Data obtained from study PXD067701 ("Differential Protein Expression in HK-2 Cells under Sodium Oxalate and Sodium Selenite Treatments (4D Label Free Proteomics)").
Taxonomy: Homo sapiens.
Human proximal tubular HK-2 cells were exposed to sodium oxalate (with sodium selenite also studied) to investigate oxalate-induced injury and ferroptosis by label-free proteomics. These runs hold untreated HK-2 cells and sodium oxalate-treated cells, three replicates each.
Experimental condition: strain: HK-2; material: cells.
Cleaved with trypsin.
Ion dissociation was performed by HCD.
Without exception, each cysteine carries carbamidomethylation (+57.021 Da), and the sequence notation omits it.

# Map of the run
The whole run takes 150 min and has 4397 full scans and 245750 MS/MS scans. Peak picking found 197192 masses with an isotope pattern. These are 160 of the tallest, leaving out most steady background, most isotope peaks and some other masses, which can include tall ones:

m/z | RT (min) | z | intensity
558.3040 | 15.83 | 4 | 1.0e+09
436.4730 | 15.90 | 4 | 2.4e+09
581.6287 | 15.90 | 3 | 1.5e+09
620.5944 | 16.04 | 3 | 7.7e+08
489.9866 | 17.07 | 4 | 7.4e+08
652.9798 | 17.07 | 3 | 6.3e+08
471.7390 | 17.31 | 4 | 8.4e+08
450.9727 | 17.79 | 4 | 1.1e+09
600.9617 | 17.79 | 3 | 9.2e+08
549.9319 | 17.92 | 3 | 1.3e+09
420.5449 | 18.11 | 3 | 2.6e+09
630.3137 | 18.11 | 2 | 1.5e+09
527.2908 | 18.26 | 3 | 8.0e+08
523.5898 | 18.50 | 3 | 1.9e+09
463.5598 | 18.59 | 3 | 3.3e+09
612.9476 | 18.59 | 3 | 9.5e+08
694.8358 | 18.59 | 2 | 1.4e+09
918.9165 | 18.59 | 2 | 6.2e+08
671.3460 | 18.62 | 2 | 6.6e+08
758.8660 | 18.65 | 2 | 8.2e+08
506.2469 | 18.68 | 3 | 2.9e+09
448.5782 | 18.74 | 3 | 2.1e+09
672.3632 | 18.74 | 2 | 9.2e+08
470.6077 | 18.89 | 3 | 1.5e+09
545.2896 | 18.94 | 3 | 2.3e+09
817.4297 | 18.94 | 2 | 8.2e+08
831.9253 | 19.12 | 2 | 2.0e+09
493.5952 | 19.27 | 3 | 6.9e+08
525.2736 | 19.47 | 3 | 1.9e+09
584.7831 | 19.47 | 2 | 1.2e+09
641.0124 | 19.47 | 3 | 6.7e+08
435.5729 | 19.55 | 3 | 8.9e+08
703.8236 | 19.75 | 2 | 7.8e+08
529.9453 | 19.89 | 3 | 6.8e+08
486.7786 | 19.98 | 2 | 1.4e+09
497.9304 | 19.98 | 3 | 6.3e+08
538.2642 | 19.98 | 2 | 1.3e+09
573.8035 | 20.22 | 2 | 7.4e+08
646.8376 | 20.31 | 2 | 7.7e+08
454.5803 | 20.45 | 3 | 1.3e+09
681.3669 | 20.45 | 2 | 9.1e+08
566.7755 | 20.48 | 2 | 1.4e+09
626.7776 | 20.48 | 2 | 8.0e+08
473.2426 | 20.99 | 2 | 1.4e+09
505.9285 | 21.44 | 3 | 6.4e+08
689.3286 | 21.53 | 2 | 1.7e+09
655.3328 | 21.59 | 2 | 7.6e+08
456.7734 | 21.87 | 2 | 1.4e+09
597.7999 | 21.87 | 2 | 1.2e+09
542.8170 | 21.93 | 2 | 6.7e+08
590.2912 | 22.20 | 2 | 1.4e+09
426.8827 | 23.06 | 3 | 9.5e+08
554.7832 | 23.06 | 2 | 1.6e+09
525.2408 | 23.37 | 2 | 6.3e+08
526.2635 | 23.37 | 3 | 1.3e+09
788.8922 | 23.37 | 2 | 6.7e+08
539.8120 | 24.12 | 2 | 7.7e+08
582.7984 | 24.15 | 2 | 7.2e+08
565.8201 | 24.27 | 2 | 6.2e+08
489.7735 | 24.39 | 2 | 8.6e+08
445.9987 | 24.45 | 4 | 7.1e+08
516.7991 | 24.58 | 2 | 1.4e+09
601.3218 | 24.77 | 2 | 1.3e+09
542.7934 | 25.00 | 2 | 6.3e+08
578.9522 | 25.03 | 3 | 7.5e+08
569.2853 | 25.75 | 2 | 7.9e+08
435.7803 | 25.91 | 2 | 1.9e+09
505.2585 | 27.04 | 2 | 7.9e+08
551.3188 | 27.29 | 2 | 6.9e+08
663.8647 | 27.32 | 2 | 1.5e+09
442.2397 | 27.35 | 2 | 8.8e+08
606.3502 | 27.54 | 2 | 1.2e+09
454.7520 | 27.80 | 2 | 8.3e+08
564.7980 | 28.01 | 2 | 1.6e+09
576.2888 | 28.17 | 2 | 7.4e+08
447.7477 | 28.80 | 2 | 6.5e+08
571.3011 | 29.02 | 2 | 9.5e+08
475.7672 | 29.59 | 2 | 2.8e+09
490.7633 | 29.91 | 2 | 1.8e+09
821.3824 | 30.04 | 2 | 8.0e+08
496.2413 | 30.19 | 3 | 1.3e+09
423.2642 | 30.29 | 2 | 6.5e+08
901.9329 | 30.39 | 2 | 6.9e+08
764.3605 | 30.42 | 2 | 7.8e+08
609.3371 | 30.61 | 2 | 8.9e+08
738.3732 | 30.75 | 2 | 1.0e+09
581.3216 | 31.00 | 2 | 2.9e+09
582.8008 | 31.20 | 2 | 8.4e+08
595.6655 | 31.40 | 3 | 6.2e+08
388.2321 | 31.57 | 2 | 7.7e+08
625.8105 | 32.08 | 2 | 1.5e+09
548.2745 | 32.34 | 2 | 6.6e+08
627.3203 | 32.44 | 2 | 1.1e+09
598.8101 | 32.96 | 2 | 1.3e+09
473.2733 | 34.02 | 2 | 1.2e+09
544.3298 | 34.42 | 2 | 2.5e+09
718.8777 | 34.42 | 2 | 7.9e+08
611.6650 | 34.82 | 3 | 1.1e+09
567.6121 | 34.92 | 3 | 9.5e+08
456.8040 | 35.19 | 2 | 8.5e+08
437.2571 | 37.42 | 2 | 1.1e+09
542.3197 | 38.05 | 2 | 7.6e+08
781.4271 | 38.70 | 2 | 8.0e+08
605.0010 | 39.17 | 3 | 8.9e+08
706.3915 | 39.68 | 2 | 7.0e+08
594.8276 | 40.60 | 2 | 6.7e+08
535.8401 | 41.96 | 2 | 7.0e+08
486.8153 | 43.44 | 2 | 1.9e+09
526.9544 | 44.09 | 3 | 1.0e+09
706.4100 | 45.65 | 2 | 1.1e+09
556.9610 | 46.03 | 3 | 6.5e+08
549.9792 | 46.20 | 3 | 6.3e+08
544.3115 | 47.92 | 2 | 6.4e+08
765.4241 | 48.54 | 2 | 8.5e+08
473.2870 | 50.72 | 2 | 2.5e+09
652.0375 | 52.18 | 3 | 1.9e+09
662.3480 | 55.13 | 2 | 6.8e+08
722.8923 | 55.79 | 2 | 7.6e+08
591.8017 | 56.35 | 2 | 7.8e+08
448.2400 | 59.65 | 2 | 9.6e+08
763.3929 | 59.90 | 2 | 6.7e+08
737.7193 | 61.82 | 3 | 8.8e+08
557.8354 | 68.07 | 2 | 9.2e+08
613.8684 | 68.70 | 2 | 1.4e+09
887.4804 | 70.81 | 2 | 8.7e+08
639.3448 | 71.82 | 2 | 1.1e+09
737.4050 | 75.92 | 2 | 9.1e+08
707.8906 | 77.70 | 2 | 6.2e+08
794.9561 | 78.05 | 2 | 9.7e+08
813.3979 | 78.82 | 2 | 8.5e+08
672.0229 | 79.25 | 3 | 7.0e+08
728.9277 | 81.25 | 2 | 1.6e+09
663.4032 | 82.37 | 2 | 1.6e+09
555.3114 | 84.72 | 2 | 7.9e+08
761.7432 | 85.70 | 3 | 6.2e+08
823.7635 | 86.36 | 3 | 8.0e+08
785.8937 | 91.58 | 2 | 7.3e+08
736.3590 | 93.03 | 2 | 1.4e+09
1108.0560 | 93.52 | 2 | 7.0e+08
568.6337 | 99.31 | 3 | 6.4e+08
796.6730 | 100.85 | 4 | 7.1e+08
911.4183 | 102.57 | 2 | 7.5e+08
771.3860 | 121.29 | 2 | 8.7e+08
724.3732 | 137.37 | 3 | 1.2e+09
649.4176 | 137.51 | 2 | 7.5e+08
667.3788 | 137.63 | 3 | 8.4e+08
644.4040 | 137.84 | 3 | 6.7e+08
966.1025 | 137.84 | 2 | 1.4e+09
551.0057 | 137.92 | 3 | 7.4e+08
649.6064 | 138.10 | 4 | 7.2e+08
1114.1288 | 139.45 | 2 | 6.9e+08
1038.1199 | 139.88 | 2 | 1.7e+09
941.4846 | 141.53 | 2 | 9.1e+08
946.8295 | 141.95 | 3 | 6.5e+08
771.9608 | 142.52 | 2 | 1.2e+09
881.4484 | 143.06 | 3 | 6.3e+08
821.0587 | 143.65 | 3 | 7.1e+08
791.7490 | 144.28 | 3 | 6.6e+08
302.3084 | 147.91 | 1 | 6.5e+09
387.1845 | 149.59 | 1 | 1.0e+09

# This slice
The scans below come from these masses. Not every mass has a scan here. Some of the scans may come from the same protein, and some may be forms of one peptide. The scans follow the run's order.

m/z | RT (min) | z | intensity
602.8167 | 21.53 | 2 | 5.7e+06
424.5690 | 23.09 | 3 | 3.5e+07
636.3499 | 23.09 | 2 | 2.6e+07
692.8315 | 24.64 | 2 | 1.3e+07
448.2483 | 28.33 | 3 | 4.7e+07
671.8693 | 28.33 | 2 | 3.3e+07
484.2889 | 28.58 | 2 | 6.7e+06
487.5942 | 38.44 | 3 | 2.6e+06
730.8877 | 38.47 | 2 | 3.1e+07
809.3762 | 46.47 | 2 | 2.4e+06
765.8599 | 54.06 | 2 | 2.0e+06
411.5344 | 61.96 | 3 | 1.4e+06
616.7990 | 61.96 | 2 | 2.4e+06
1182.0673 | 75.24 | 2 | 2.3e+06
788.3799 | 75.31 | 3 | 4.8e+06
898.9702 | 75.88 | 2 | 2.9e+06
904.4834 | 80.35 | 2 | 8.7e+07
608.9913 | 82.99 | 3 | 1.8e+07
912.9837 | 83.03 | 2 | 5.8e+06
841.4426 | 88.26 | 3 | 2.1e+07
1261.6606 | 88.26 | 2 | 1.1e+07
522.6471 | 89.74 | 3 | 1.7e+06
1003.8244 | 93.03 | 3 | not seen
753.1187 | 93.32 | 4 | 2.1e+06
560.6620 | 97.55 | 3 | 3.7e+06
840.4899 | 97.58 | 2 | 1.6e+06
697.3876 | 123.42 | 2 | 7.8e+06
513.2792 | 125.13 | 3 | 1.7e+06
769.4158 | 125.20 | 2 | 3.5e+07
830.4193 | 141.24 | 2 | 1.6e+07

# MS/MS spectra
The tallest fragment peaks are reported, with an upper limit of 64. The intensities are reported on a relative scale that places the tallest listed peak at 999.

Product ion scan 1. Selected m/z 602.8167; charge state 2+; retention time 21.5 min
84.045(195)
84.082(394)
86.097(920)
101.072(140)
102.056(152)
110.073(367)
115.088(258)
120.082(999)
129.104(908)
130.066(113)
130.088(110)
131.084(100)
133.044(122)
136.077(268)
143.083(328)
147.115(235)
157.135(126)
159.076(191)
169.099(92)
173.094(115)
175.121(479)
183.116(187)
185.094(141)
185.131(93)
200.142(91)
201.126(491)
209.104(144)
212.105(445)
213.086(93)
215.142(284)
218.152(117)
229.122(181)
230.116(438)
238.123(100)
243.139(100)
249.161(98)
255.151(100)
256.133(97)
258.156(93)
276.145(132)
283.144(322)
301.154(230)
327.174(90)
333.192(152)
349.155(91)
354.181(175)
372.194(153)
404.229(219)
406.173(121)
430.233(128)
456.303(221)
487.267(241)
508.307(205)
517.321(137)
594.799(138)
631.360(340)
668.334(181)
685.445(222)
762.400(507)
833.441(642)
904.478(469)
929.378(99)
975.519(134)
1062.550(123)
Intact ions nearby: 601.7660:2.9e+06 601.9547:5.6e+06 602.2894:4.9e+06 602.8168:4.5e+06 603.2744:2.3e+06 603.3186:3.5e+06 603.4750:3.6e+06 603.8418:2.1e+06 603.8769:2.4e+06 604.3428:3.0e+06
Ion assignments: y1 = 175.121; y3 = 333.192; y4 = 404.229; y5 = 517.321; y6 = 631.360; y7 = 762.400; y8 = 833.441; y9 = 904.478; y10 = 975.519; y11 = 1062.550; b2 = 143.083; b3 = 230.116; b4 = 301.154; b5 = 372.194; b3-H2O = 212.105; b4-H2O = 283.144; b5-H2O = 354.181; a2 = 115.088; int LA-CO = 157.135; int LA = 185.131; imm L/I = 86.097
ID: AASAAAMNLASAR
Estimated probability: 99%
Competing matches: none close

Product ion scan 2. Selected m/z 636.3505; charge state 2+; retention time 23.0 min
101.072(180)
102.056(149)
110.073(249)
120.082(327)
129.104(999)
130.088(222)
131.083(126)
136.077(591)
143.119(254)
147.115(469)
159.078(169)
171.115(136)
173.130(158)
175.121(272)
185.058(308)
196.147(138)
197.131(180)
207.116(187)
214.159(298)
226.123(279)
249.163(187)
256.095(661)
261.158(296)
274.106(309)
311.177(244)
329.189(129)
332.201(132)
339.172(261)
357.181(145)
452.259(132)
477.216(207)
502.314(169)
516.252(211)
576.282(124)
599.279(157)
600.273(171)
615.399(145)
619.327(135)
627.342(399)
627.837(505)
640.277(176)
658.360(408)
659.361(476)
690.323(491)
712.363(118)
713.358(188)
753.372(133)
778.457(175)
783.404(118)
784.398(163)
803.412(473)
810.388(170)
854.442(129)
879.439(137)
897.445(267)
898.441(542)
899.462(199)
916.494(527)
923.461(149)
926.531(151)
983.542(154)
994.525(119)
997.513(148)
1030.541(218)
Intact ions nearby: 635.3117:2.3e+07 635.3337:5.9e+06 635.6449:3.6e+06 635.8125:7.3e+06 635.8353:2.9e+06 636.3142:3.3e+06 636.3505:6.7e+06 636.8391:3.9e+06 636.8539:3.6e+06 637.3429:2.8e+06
Ion assignments: y1 = 147.115; y2 = 261.158; y7 = 778.457; y9 = 1030.541; b3 = 357.181; y1-H2O = 129.104; y1-NH3 = 130.088; b3-H2O = 339.172; b4-NH3 = 477.216; b5-NH3 = 640.277; b6-NH3 = 753.372; b7-NH3 = 810.388; a1 = 101.072; a2 = 214.159; a3 = 329.189; prec-H2O 2+ = 627.342; prec-NH3 2+ = 627.837; imm H = 110.073; imm Y = 136.077
ID: QIDHYLGLANK
Estimated probability: 99%
Competing matches: none close

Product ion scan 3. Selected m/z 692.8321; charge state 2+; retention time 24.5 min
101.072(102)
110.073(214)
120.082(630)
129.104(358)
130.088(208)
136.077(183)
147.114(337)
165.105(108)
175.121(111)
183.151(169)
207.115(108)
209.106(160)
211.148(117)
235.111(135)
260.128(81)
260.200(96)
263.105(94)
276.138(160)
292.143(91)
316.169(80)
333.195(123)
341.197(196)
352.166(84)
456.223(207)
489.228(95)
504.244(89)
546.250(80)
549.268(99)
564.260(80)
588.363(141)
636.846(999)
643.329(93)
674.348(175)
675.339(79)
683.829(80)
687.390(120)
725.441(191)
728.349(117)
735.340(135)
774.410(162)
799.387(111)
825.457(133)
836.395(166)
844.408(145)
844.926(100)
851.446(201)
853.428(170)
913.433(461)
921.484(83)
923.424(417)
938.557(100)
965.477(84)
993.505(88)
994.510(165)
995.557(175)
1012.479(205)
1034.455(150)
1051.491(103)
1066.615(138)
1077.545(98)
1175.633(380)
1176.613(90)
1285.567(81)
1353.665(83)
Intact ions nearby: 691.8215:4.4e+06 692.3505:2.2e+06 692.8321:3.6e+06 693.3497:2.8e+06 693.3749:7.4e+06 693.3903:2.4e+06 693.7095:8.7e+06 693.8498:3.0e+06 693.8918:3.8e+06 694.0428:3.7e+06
Ion assignments: y1 = 147.114; y2 = 333.195; y6 = 735.340; y9 = 1051.491; y11 = 1285.567; b5 = 549.268; b8 = 836.395; b9 = 923.424; y1-H2O = 129.104; y1-NH3 = 130.088; b3-H2O = 316.169; b10-H2O = 1034.455; prec-H2O 2+ = 683.829; imm Q = 101.072; imm F = 120.082
ID: VSFQSTGESEWK
Estimated probability: 99%
Competing matches: none close

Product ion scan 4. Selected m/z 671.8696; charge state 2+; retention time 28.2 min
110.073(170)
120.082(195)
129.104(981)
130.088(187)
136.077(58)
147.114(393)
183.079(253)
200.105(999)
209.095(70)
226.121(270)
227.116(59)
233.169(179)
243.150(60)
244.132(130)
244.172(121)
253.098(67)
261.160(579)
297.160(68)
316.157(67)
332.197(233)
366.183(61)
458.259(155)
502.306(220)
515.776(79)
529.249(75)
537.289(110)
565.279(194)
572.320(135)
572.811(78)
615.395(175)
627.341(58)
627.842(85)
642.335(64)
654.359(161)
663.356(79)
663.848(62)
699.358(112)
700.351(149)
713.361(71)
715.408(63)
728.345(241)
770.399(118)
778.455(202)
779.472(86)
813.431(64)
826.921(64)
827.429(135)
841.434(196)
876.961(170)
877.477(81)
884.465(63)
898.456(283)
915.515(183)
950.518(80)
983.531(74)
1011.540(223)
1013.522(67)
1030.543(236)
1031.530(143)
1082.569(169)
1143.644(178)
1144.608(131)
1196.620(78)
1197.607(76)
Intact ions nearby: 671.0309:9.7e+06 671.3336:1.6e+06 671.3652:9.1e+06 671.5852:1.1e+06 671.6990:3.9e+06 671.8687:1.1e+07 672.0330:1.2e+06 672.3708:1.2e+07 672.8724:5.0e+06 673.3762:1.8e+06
Compared with scan 2, this peptide measures about 71.04 Da heavier. The peaks in common include scan 2's y1, y2, y7 and y9.
Ion assignments: y1 = 147.114; y2 = 261.160; y3 = 332.197; y5 = 502.306; y6 = 615.395; y7 = 778.455; y8 = 915.515; y8 2+ = 458.259; y9 = 1030.543; y9 2+ = 515.776; y10 2+ = 572.320; b2 = 200.105; b5 = 565.279; b6 = 728.345; b7 = 841.434; b8 = 898.456; b9 = 1011.540; b10 = 1082.569; b11 = 1196.620; y1-H2O = 129.104; y1-NH3 = 130.088; y2-H2O = 243.150; y2-NH3 = 244.132; y9-NH3 = 1013.522; y11-H2O 2+ = 627.341; y11-NH3 2+ = 627.842; b2-NH3 = 183.079; a6 = 700.351; a7 = 813.431; prec-NH3 2+ = 663.356; int DH = 253.098; int IDH = 366.183; int IDHY = 529.249; imm H = 110.073; imm Y = 136.077
ID: AQIDHYLGLANK
Estimated probability: 99%
Competing matches: none close

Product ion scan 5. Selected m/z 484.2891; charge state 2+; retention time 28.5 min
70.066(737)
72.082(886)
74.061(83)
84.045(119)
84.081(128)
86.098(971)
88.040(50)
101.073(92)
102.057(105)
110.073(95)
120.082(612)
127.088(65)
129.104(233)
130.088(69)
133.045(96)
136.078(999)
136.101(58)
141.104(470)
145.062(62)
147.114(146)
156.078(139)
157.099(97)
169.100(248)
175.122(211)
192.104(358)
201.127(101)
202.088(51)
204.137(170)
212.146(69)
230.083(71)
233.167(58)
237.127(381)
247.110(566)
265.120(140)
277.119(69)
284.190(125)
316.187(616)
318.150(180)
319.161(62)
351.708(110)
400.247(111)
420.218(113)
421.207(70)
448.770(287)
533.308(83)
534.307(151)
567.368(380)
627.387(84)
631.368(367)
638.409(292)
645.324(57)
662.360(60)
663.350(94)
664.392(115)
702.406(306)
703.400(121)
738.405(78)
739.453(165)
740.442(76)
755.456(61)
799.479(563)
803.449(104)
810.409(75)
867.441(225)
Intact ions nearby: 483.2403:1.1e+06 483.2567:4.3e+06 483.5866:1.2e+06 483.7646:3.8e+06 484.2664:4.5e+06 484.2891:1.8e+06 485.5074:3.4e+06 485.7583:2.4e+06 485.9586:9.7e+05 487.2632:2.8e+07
Ion assignments: y1 = 175.122; y7 = 799.479; y7 2+ = 400.247; y8 2+ = 448.770; b2 = 169.100; a2 = 141.104; imm P = 70.066; imm T = 74.061; imm E-H2O = 84.045; imm L/I = 86.098; imm E = 102.057
ID: APTPLLAER
Estimated probability: 55%
Competing matches: none close

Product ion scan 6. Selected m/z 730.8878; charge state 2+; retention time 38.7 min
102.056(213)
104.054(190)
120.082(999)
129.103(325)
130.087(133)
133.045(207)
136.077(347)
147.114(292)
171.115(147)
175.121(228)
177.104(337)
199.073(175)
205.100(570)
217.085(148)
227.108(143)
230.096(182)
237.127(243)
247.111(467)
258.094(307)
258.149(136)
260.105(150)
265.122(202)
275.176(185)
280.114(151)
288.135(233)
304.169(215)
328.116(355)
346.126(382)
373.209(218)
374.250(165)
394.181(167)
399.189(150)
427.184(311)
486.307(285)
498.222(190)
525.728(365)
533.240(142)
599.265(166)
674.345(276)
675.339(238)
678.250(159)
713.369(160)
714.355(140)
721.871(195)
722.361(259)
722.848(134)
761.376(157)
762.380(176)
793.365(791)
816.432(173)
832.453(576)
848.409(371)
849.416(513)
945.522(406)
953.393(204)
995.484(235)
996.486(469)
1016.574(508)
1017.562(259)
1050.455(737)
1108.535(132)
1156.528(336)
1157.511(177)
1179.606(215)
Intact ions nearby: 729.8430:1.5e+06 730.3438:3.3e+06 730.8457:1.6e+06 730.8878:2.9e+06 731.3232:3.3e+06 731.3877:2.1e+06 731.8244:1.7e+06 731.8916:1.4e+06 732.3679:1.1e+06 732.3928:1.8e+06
Ion assignments: y1 = 147.114; y2 = 275.176; y3 = 374.250; y6 2+ = 373.209; y7 = 832.453; y8 = 945.522; y9 = 1016.574; b2 = 217.085; b3 = 346.126; y1-H2O = 129.103; y1-NH3 = 130.087; y2-NH3 = 258.149; b2-H2O = 199.073; b3-H2O = 328.116; b4-H2O = 427.184; b5-H2O = 498.222; a1 = 102.056; prec-H2O 2+ = 721.871; prec-NH3 2+ = 722.361
ID: ESEVAISEELVQK
Estimated probability: 99%
Competing matches: none close

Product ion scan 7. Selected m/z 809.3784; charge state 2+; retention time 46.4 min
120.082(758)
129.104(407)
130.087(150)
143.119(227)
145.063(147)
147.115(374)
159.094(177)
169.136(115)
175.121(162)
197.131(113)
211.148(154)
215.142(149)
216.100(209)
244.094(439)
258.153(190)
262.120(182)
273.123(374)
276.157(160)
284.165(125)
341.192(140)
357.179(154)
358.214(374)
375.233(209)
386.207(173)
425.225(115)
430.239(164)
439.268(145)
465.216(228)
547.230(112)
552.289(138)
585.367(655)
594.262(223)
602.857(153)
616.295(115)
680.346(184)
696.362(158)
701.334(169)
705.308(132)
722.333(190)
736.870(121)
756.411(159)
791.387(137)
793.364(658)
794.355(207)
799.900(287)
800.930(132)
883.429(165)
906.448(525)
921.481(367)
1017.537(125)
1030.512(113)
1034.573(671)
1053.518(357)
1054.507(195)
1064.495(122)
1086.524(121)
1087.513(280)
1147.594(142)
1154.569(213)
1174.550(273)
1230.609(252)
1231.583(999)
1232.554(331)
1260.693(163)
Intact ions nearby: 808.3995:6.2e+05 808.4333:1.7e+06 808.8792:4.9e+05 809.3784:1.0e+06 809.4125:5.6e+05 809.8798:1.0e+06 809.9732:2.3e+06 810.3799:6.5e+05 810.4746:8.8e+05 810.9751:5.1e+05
Ion assignments: y1 = 147.115; y4 = 465.216; y5 = 594.262; y6 = 722.333; y7 = 793.364; y8 = 906.448; y9 = 1053.518; y10 = 1154.569; y1-H2O = 129.104; y1-NH3 = 130.087; y6-NH3 = 705.308; b5-H2O = 547.230; imm F = 120.082
ID: SDFNTFLAQEGCTK
Estimated probability: 99%
Competing matches: none close

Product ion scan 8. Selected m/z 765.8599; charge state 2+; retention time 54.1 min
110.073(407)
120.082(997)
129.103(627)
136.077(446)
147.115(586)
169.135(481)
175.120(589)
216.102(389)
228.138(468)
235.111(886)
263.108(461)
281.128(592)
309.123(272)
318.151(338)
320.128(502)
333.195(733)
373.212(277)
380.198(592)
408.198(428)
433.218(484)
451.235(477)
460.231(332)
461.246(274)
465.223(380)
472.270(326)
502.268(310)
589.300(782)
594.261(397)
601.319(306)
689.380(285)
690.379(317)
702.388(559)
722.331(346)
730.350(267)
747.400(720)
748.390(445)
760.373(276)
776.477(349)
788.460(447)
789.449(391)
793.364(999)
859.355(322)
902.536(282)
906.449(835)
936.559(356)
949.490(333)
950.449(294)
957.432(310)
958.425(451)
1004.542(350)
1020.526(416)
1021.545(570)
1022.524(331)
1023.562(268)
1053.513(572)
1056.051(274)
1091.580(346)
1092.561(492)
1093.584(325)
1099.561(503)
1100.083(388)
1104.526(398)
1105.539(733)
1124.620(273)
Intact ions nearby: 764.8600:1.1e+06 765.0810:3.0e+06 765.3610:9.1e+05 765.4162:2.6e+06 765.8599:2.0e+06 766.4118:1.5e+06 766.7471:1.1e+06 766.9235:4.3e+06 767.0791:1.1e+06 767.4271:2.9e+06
Compared with scan 7, the neutral mass is about 87.04 Da lighter. The peaks in common include scan 7's y1, y4, y5, y6, y7, y8 and y9.
Ion assignments: y1 = 147.115; y3 = 408.198; y4 = 465.223; y5 = 594.261; y6 = 722.331; y7 = 793.364; y8 = 906.449; y9 = 1053.513; b2 = 263.108; y1-H2O = 129.103; a2 = 235.111; imm F = 120.082
ID: DFNTFLAQEGCTK
Estimated probability: 99%
Competing matches: none close

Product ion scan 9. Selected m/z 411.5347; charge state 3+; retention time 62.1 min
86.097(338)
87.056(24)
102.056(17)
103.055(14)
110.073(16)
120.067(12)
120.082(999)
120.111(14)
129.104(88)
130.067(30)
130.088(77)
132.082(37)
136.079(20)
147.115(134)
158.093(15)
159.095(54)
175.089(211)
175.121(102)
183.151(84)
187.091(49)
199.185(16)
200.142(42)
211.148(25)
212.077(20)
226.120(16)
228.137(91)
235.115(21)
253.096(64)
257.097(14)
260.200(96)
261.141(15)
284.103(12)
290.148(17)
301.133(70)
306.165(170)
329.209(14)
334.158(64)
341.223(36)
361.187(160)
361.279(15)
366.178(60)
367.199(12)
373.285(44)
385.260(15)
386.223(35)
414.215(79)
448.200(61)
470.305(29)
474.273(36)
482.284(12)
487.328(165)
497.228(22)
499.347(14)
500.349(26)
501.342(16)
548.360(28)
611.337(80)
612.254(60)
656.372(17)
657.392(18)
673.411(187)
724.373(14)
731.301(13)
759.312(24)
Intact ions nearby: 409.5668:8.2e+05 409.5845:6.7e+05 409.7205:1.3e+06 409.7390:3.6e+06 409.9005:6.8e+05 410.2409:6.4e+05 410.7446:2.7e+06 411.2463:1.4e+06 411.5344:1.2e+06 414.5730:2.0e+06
Ion assignments: y1 = 175.121; y2 = 290.148; y3 = 361.187; y4 = 474.273; b2 = 253.096; b3 = 366.178; b4 = 497.228; b5 = 612.254; b6 = 759.312; y1-NH3 = 158.093; imm L/I = 86.097; imm H = 110.073; imm F = 120.082
ID: DHLMDFLADR
Estimated probability: 99%
Competing matches: none close

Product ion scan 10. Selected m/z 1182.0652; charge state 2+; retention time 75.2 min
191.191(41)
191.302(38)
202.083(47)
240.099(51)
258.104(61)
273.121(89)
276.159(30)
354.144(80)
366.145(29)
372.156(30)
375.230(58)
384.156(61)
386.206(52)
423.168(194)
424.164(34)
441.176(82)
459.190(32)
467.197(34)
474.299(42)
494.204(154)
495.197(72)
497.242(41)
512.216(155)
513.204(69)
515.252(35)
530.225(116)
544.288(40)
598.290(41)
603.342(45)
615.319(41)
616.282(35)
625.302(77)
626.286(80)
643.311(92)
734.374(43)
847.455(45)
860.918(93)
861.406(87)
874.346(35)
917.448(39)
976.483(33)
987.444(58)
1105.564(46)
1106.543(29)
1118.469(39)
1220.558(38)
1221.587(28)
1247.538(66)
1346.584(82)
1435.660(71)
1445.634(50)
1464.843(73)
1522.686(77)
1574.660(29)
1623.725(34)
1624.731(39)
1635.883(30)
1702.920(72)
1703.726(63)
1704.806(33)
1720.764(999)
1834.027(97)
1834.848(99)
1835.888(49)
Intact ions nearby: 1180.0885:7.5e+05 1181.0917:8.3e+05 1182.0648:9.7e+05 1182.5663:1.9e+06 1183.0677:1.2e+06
Ion assignments: y2 = 276.159; y3 = 375.230; y4 = 474.299; y5 = 603.342; y6 = 734.374; y7 = 847.455; y8 = 976.483; y9 = 1105.564; y10 = 1220.558; y12 = 1435.660; y13 = 1522.686; y14 = 1623.725; y15 = 1720.764; y15 2+ = 860.918; y16 2+ = 917.448; b2 = 258.104; b3 = 372.156; b4 = 459.190; b5 = 530.225; b6 = 643.311; b2-H2O = 240.099; b3-H2O = 354.144; b4-H2O = 441.176; b5-H2O = 512.216; b5-NH3 = 513.204; b6-H2O = 625.302; b6-NH3 = 626.286; int NS = 202.083; int NSA = 273.121; int NSAL = 386.206; y14 iso1 = 1624.731
ID: EQNSALPTSSQDEELMEVVEK
Estimated probability: 99%
Competing matches: none close

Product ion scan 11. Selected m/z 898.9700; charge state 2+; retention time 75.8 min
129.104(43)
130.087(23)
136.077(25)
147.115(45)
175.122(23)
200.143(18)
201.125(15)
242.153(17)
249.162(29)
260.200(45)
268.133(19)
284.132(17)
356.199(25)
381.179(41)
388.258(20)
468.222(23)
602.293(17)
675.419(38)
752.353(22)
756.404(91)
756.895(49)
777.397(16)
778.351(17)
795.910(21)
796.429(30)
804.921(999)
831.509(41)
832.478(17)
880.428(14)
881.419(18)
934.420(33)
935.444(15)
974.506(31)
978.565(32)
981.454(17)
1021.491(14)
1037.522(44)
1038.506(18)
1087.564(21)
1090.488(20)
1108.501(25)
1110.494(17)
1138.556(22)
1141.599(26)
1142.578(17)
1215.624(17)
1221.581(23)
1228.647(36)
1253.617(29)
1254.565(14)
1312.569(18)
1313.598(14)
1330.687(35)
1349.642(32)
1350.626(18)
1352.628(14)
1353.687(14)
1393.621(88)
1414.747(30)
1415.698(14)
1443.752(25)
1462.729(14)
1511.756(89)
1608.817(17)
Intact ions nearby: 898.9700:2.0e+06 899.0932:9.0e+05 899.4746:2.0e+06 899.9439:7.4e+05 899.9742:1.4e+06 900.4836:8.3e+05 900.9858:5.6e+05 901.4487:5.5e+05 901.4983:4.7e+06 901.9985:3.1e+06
Ion assignments: y1 = 147.115; y2 = 260.200; y3 = 388.258; y6 = 675.419; y8 = 831.509; y9 = 978.565; y11 = 1228.647; y13 = 1414.747; y14 = 1511.756; y14 2+ = 756.404; y15 = 1608.817; y15 2+ = 804.921; y1-H2O = 129.104; y1-NH3 = 130.087; y15-H2O 2+ = 795.910; b3-H2O = 268.133; int SL = 201.125; int LQ = 242.153; int PPGE = 381.179; imm Y = 136.077
ID: STPPGESYFGVSSLQLK
Estimated probability: 99%
Competing matches: none close

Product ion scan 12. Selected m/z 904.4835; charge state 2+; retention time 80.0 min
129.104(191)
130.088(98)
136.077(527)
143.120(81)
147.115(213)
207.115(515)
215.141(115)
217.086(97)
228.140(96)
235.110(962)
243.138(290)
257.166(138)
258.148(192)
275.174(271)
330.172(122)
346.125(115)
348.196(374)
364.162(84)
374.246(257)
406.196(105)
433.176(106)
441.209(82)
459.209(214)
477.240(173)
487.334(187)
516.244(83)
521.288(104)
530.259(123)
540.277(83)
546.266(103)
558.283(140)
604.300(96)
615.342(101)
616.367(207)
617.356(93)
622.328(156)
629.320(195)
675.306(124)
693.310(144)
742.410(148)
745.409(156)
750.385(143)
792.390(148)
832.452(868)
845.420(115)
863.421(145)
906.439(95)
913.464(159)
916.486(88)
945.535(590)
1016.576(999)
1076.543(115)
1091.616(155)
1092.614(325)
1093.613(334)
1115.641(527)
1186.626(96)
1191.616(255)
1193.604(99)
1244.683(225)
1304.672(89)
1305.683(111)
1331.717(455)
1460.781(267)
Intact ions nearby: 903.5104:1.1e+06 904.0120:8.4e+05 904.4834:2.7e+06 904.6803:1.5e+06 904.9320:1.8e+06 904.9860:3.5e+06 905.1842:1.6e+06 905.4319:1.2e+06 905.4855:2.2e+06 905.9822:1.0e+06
Compared with scan 6, the neutral mass is about 347.19 Da heavier. The peaks in common include that scan's y1, y2, y3, y7, y8 and y9. Moved by the same mass: that scan's b3 to 693.310 (b6 here).
Ion assignments: y1 = 147.115; y2 = 275.174; y3 = 374.246; y4 = 487.334; y5 = 616.367; y6 = 745.409; y7 = 832.452; y8 = 945.535; y9 = 1016.576; y10 = 1115.641; y11 = 1244.683; y12 = 1331.717; y13 = 1460.781; b2 = 235.110; b3 = 348.196; b4 = 477.240; b6 = 693.310; b7 = 792.390; b8 = 863.421; y1-H2O = 129.104; y1-NH3 = 130.088; y2-H2O = 257.166; y2-NH3 = 258.148; b5-H2O = 546.266; b6-H2O = 675.306; b8-H2O = 845.420; a2 = 207.115; int LE-CO = 215.141; int ES = 217.086; int LE = 243.138; int LES = 330.172; imm Y = 136.077
ID: AYLESEVAISEELVQK
Estimated probability: 99%
Competing matches: none close

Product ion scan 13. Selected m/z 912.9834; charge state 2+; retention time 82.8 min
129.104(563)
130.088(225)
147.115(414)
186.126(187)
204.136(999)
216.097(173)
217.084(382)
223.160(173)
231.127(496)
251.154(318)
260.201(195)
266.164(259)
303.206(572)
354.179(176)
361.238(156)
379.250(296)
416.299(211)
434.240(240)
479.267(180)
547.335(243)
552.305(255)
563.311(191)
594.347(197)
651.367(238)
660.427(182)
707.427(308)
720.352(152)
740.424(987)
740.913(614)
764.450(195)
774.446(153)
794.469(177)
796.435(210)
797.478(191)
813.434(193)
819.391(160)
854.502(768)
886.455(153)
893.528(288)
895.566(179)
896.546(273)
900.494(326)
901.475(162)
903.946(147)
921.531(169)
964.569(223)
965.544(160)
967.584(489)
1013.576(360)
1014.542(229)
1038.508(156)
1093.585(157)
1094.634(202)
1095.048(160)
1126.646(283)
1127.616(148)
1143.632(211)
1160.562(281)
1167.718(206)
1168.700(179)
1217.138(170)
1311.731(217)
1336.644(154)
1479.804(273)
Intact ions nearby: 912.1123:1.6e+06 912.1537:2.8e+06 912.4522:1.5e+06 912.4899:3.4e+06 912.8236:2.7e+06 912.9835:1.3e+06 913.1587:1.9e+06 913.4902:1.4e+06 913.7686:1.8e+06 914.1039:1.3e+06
Ion assignments: y1 = 147.115; y2 = 260.201; y5 = 563.311; y8 = 900.494; y9 = 1013.576; y10 = 1126.646; y12 = 1311.731; y14 = 1479.804; y14 2+ = 740.424; b2 = 217.084; y1-H2O = 129.104; y1-NH3 = 130.088; y7-NH3 = 796.435; int PAGQ = 354.179
ID: SEEPAGQILSHLSSELK
Estimated probability: 99%
Competing matches: none close

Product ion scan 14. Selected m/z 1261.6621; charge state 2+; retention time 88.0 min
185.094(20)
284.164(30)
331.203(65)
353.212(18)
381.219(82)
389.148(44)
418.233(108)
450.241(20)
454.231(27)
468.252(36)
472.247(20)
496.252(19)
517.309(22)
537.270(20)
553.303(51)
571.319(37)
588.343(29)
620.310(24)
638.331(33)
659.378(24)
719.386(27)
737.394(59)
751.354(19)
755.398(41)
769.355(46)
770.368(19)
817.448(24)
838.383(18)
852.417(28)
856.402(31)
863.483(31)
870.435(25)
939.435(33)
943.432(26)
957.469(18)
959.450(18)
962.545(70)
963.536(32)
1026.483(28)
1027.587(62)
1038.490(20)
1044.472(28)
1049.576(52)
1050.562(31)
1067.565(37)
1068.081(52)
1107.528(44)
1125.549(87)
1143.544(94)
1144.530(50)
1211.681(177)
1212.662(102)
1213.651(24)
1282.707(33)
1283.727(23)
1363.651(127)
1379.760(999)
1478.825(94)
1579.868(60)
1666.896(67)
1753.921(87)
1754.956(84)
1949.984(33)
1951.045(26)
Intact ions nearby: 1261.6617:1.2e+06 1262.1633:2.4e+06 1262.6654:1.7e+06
Ion assignments: y3 = 331.203; y4 = 418.233; y5 = 517.309; y6 = 588.343; y7 = 659.378; y9 = 817.448; y11 = 1027.587; y13 = 1211.681; y14 = 1282.707; y15 = 1379.760; y16 = 1478.825; y17 = 1579.868; y18 = 1666.896; y19 = 1753.921; y23 2+ = 1067.565; b3 = 389.148; b7 = 769.355; b8 = 856.402; b9 = 943.432; b10 = 1044.472; b11 = 1143.544; y6-NH3 = 571.319; b7-H2O = 751.354; b8-H2O = 838.383; b11-H2O = 1125.549; int PS = 185.094; int SPV = 284.164; int PSPV = 381.219; int PAPSP = 450.241; int PSPVS = 468.252; int PVSST = 472.247; int PSPLSA = 553.303
ID: SWDPSPVSSTVPAPSPLSAAAVSPSK
Estimated probability: 99%
Competing matches: none close

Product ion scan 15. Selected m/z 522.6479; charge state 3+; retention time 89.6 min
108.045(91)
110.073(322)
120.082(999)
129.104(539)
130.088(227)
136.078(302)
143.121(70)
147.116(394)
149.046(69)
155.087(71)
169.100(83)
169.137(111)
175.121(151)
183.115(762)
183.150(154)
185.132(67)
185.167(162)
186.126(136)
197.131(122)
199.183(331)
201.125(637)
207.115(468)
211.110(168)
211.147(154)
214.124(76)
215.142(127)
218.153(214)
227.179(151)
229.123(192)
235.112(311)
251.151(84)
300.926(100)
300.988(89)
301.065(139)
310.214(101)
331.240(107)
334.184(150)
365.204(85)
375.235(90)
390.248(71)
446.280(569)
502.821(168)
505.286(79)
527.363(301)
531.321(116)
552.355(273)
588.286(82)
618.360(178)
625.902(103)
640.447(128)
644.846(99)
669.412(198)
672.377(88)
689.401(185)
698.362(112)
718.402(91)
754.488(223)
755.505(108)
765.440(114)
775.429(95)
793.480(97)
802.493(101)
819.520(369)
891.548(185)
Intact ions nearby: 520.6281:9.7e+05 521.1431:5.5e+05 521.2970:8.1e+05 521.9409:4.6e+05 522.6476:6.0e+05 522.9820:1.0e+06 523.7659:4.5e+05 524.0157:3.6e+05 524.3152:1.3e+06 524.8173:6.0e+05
Ion assignments: y1 = 147.116; y2 = 218.153; y3 = 331.240; y5 = 527.363; y6 = 640.447; y7 = 754.488; y8 = 891.548; y8 2+ = 446.280; y9 2+ = 502.821; y10 2+ = 552.355; y11 2+ = 625.902; y12 2+ = 669.412; b2 = 229.123; b11 2+ = 618.360; y1-H2O = 129.104; y1-NH3 = 130.088; b2-H2O = 211.110; a2 = 201.125; int PV-CO = 169.137; int LP-CO = 183.150; int LA = 185.132; int PV = 197.131; int SF-CO = 207.115; int LP = 211.147; int SF = 235.112; int IH = 251.151; int LPV = 310.214; imm H = 110.073; imm F = 120.082
ID: EVSFVIHNLPVLAK
Estimated probability: 99%
Competing matches: none close

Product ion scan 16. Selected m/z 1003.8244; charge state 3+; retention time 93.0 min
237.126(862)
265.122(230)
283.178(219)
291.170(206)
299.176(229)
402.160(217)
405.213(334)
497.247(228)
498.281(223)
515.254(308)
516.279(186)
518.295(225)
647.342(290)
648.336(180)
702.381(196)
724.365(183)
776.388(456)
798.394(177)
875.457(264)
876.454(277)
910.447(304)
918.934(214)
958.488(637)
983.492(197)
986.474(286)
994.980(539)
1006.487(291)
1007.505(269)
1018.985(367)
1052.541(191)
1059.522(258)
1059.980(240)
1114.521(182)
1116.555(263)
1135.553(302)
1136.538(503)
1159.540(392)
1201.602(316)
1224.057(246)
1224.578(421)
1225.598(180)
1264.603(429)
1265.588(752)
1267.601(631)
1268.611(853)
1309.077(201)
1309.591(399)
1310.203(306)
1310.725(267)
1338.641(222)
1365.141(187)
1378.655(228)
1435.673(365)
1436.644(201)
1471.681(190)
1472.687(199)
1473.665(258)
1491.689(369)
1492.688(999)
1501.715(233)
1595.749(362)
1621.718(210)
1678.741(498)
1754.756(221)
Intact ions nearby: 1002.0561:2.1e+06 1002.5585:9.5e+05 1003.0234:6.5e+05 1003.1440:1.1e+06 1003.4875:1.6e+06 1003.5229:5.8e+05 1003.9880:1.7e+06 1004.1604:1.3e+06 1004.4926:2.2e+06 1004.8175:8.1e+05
Ion assignments: y8 = 958.488; y11 = 1201.602; y12 = 1338.641; y13 = 1501.715; y17 2+ = 994.980; y20 2+ = 1159.540; y21 2+ = 1224.057; b2 = 265.122; y17-NH3 2+ = 986.474; b13-NH3 = 1491.689; b22-H2O 2+ = 1264.603; a2 = 237.126
ID: TYQGLESLEEVCVYHSGVPIFHEGMK
Estimated probability: 90%
Competing matches: none close

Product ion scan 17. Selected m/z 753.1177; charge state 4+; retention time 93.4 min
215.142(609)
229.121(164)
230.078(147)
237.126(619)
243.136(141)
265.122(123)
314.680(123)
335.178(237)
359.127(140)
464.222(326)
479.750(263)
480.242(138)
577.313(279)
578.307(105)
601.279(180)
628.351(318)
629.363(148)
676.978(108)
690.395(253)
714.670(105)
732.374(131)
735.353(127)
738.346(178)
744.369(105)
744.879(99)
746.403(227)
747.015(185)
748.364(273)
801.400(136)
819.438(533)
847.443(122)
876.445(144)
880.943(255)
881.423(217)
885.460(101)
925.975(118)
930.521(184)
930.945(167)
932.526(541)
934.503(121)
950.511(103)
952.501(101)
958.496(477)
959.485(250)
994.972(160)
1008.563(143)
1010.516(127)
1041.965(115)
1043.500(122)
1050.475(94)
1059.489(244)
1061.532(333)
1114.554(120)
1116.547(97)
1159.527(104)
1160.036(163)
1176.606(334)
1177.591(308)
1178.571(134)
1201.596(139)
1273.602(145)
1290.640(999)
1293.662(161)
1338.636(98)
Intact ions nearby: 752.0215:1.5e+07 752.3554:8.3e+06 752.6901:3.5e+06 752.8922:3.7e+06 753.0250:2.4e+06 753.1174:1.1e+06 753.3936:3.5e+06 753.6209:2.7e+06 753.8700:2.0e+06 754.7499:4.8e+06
The same neutral mass as scan 16, at another charge and at about the same time. Recurring here: scan 16's b2, y8, y11, y12 and y17 2+.
Ion assignments: y3 = 335.178; y4 = 464.222; y5 = 601.279; y8 = 958.496; y8 2+ = 479.750; y10 = 1114.554; y11 = 1201.596; y12 = 1338.636; y17 2+ = 994.972; y18 2+ = 1059.489; y19 3+ = 744.369; b2 = 265.122; b22 2+ = 1273.602; y18-H2O 2+ = 1050.475; a2 = 237.126
ID: TYQGLESLEEVCVYHSGVPIFHEGMK
Estimated probability: 90%
Competing matches: none close

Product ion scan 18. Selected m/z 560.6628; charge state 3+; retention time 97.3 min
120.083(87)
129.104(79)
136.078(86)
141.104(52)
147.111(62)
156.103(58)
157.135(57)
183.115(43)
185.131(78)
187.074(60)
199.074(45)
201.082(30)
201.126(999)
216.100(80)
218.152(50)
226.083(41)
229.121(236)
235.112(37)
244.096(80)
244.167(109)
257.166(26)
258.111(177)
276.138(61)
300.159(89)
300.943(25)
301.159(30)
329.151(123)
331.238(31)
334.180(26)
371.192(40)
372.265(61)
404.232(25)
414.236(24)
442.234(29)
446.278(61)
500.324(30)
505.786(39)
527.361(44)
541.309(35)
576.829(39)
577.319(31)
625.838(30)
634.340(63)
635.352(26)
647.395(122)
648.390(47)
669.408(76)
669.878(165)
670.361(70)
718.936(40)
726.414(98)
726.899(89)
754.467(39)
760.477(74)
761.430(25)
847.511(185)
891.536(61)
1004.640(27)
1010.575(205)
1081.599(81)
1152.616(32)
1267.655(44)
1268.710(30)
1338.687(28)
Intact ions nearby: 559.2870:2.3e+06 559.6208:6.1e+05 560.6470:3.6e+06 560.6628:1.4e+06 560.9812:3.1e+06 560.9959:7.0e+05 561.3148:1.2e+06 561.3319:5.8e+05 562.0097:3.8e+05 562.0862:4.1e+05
Against scan 15, this peptide measures about 114.04 Da heavier. Recurring here: that scan's y1, y2, y3, y5, y8, y8 2+ and y12 2+.
Ion assignments: y1 = 147.111; y2 = 218.152; y3 = 331.238; y5 = 527.361; y8 = 891.536; y8 2+ = 446.278; y9 = 1004.640; y12 2+ = 669.408; y13 2+ = 718.936; b2 = 244.096; b10 2+ = 577.319; b11 2+ = 625.838; y1-H2O = 129.104; y2-NH3 = 201.126; b2-H2O = 226.083; a2 = 216.100; int VSF = 334.180; imm F = 120.083
ID: NEVSFVIHNLPVLAK
Estimated probability: 99%
Competing matches: none close

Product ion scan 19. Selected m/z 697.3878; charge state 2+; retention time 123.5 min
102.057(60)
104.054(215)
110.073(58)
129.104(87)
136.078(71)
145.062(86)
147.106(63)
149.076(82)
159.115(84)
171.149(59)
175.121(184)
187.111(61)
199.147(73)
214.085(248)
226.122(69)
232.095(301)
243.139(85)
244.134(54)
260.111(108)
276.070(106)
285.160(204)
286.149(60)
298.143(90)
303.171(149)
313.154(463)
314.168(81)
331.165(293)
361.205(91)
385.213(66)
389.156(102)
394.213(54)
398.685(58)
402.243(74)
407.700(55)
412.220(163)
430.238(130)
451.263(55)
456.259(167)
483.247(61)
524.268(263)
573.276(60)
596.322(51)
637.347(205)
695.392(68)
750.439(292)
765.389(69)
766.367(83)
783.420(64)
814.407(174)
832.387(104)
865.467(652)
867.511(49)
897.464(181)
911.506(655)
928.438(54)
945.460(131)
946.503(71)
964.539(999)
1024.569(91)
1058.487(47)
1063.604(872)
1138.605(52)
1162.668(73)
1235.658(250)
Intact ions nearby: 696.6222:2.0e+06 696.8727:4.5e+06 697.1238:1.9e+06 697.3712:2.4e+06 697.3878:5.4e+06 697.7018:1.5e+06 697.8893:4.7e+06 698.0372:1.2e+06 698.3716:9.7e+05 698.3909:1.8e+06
Ion assignments: y1 = 175.121; y2 = 361.205; y3 = 524.268; y4 = 637.347; y5 = 750.439; y6 = 865.467; y7 = 964.539; y8 = 1063.604; y9 = 1162.668; b2 = 145.062; b3 = 232.095; b4 = 331.165; b5 = 430.238; b3-H2O = 214.085; b4-H2O = 313.154; b5-H2O = 412.220; a4 = 303.171; int SV-CO = 159.115; int VV-CO = 171.149; int SV = 187.111; int VV = 199.147; int GSV-H2O = 226.122; int GSV = 244.134; imm Y = 136.078
ID: SGSVVVDLLYWR
Estimated probability: 99%
Competing matches: none close

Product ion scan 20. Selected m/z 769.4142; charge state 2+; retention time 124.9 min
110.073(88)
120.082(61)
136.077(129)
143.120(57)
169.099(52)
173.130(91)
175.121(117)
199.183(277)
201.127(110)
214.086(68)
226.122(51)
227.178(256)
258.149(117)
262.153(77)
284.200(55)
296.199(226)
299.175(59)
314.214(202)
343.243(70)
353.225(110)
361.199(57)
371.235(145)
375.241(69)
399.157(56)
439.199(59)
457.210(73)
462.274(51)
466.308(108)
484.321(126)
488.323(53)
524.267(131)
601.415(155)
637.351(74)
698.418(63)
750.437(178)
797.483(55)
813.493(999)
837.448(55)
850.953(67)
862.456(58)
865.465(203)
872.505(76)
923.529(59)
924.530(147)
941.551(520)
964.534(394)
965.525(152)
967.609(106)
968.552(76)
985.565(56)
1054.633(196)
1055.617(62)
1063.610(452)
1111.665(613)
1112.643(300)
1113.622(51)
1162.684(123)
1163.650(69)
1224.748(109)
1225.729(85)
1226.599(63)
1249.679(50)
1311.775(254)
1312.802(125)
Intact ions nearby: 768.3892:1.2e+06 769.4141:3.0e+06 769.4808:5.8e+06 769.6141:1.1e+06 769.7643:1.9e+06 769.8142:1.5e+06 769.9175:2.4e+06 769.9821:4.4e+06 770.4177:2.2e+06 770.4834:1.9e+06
Compared with scan 19, this peptide measures about 144.05 Da heavier. Shared peaks include that scan's y2, y3, y4, y5, y6, y7, y8 and y9.
Ion assignments: y1 = 175.121; y2 = 361.199; y3 = 524.267; y4 = 637.351; y5 = 750.437; y6 = 865.465; y7 = 964.534; y8 = 1063.610; y9 = 1162.684; b3-H2O = 214.086; b6-H2O = 457.210; imm Y = 136.077
ID: GSSGSVVVDLLYWR
Estimated probability: 99%
Competing matches: none close

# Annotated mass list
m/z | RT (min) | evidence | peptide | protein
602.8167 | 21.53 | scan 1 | AASAAAMNLASAR | SRRM2
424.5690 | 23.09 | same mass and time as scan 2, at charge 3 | QIDHYLGLANK | RTN4
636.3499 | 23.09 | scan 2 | QIDHYLGLANK | RTN4
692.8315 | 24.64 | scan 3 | VSFQSTGESEWK | C1QBP
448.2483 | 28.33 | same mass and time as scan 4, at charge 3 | AQIDHYLGLANK | RTN4
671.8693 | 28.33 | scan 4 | AQIDHYLGLANK | RTN4
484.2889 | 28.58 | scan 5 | APTPLLAER (uncertain) | SRRM2, if the peptide is right
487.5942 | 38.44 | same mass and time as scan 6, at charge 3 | ESEVAISEELVQK | RTN4
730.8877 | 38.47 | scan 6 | ESEVAISEELVQK | RTN4
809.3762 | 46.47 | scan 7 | SDFNTFLAQEGCTK | CHORDC1
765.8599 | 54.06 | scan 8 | DFNTFLAQEGCTK | CHORDC1
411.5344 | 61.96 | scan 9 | DHLMDFLADR | C1QBP
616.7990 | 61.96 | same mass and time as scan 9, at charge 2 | DHLMDFLADR | C1QBP
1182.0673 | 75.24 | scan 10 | EQNSALPTSSQDEELMEVVEK | SRRM2
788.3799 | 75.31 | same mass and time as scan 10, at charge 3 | EQNSALPTSSQDEELMEVVEK | SRRM2
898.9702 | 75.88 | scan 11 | STPPGESYFGVSSLQLK | SRRM2
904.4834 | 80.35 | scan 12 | AYLESEVAISEELVQK | RTN4
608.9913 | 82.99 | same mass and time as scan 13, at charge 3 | SEEPAGQILSHLSSELK | SRRM2
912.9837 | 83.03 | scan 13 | SEEPAGQILSHLSSELK | SRRM2
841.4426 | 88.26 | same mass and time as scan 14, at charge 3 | SWDPSPVSSTVPAPSPLSAAAVSPSK | RTN4
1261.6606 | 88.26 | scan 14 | SWDPSPVSSTVPAPSPLSAAAVSPSK | RTN4
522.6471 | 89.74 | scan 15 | EVSFVIHNLPVLAK | SEPHS1
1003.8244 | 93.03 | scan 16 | TYQGLESLEEVCVYHSGVPIFHEGMK | CHORDC1
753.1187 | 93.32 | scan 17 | TYQGLESLEEVCVYHSGVPIFHEGMK | CHORDC1
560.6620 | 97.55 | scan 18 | NEVSFVIHNLPVLAK | SEPHS1
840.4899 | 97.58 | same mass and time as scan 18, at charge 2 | NEVSFVIHNLPVLAK | SEPHS1
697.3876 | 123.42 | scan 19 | SGSVVVDLLYWR | a variant or close relative of RTN4
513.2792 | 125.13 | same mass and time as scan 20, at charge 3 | GSSGSVVVDLLYWR | a variant or close relative of RTN4
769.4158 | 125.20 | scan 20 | GSSGSVVVDLLYWR | a variant or close relative of RTN4
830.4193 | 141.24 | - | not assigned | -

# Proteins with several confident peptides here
- Scans 1, 10, 11 and 13: 4 peptides of Serine/arginine repetitive matrix protein 2 (SRRM2, Q9UQ35). These scans cover residues 1042-1058, 1224-1261 and 2234-2246 of its 2752 residues. Scan 5 may belong here too.
- Scans 2, 4, 6, 12, 14, 19 and 20: 7 peptides of Reticulon-4 (RTN4, Q9NQC3) or of its close relatives.
- Scans 3 and 9: 2 peptides of Complement component 1 Q subcomponent-binding protein, mitochondrial (C1QBP, Q07021). These scans cover residues 209-220 and 237-246 of its 282 residues.
- Scans 7, 8, 16 and 17: 3 peptides of Cysteine and histidine-rich domain-containing protein 1 (CHORDC1, Q9UHD1). These scans cover residues 165-190 and 200-213 of its 332 residues.
- Scans 15 and 18: 2 peptides of Selenide, water dikinase 1 (SEPHS1, P49903). These scans cover residues 284-298 of its 392 residues.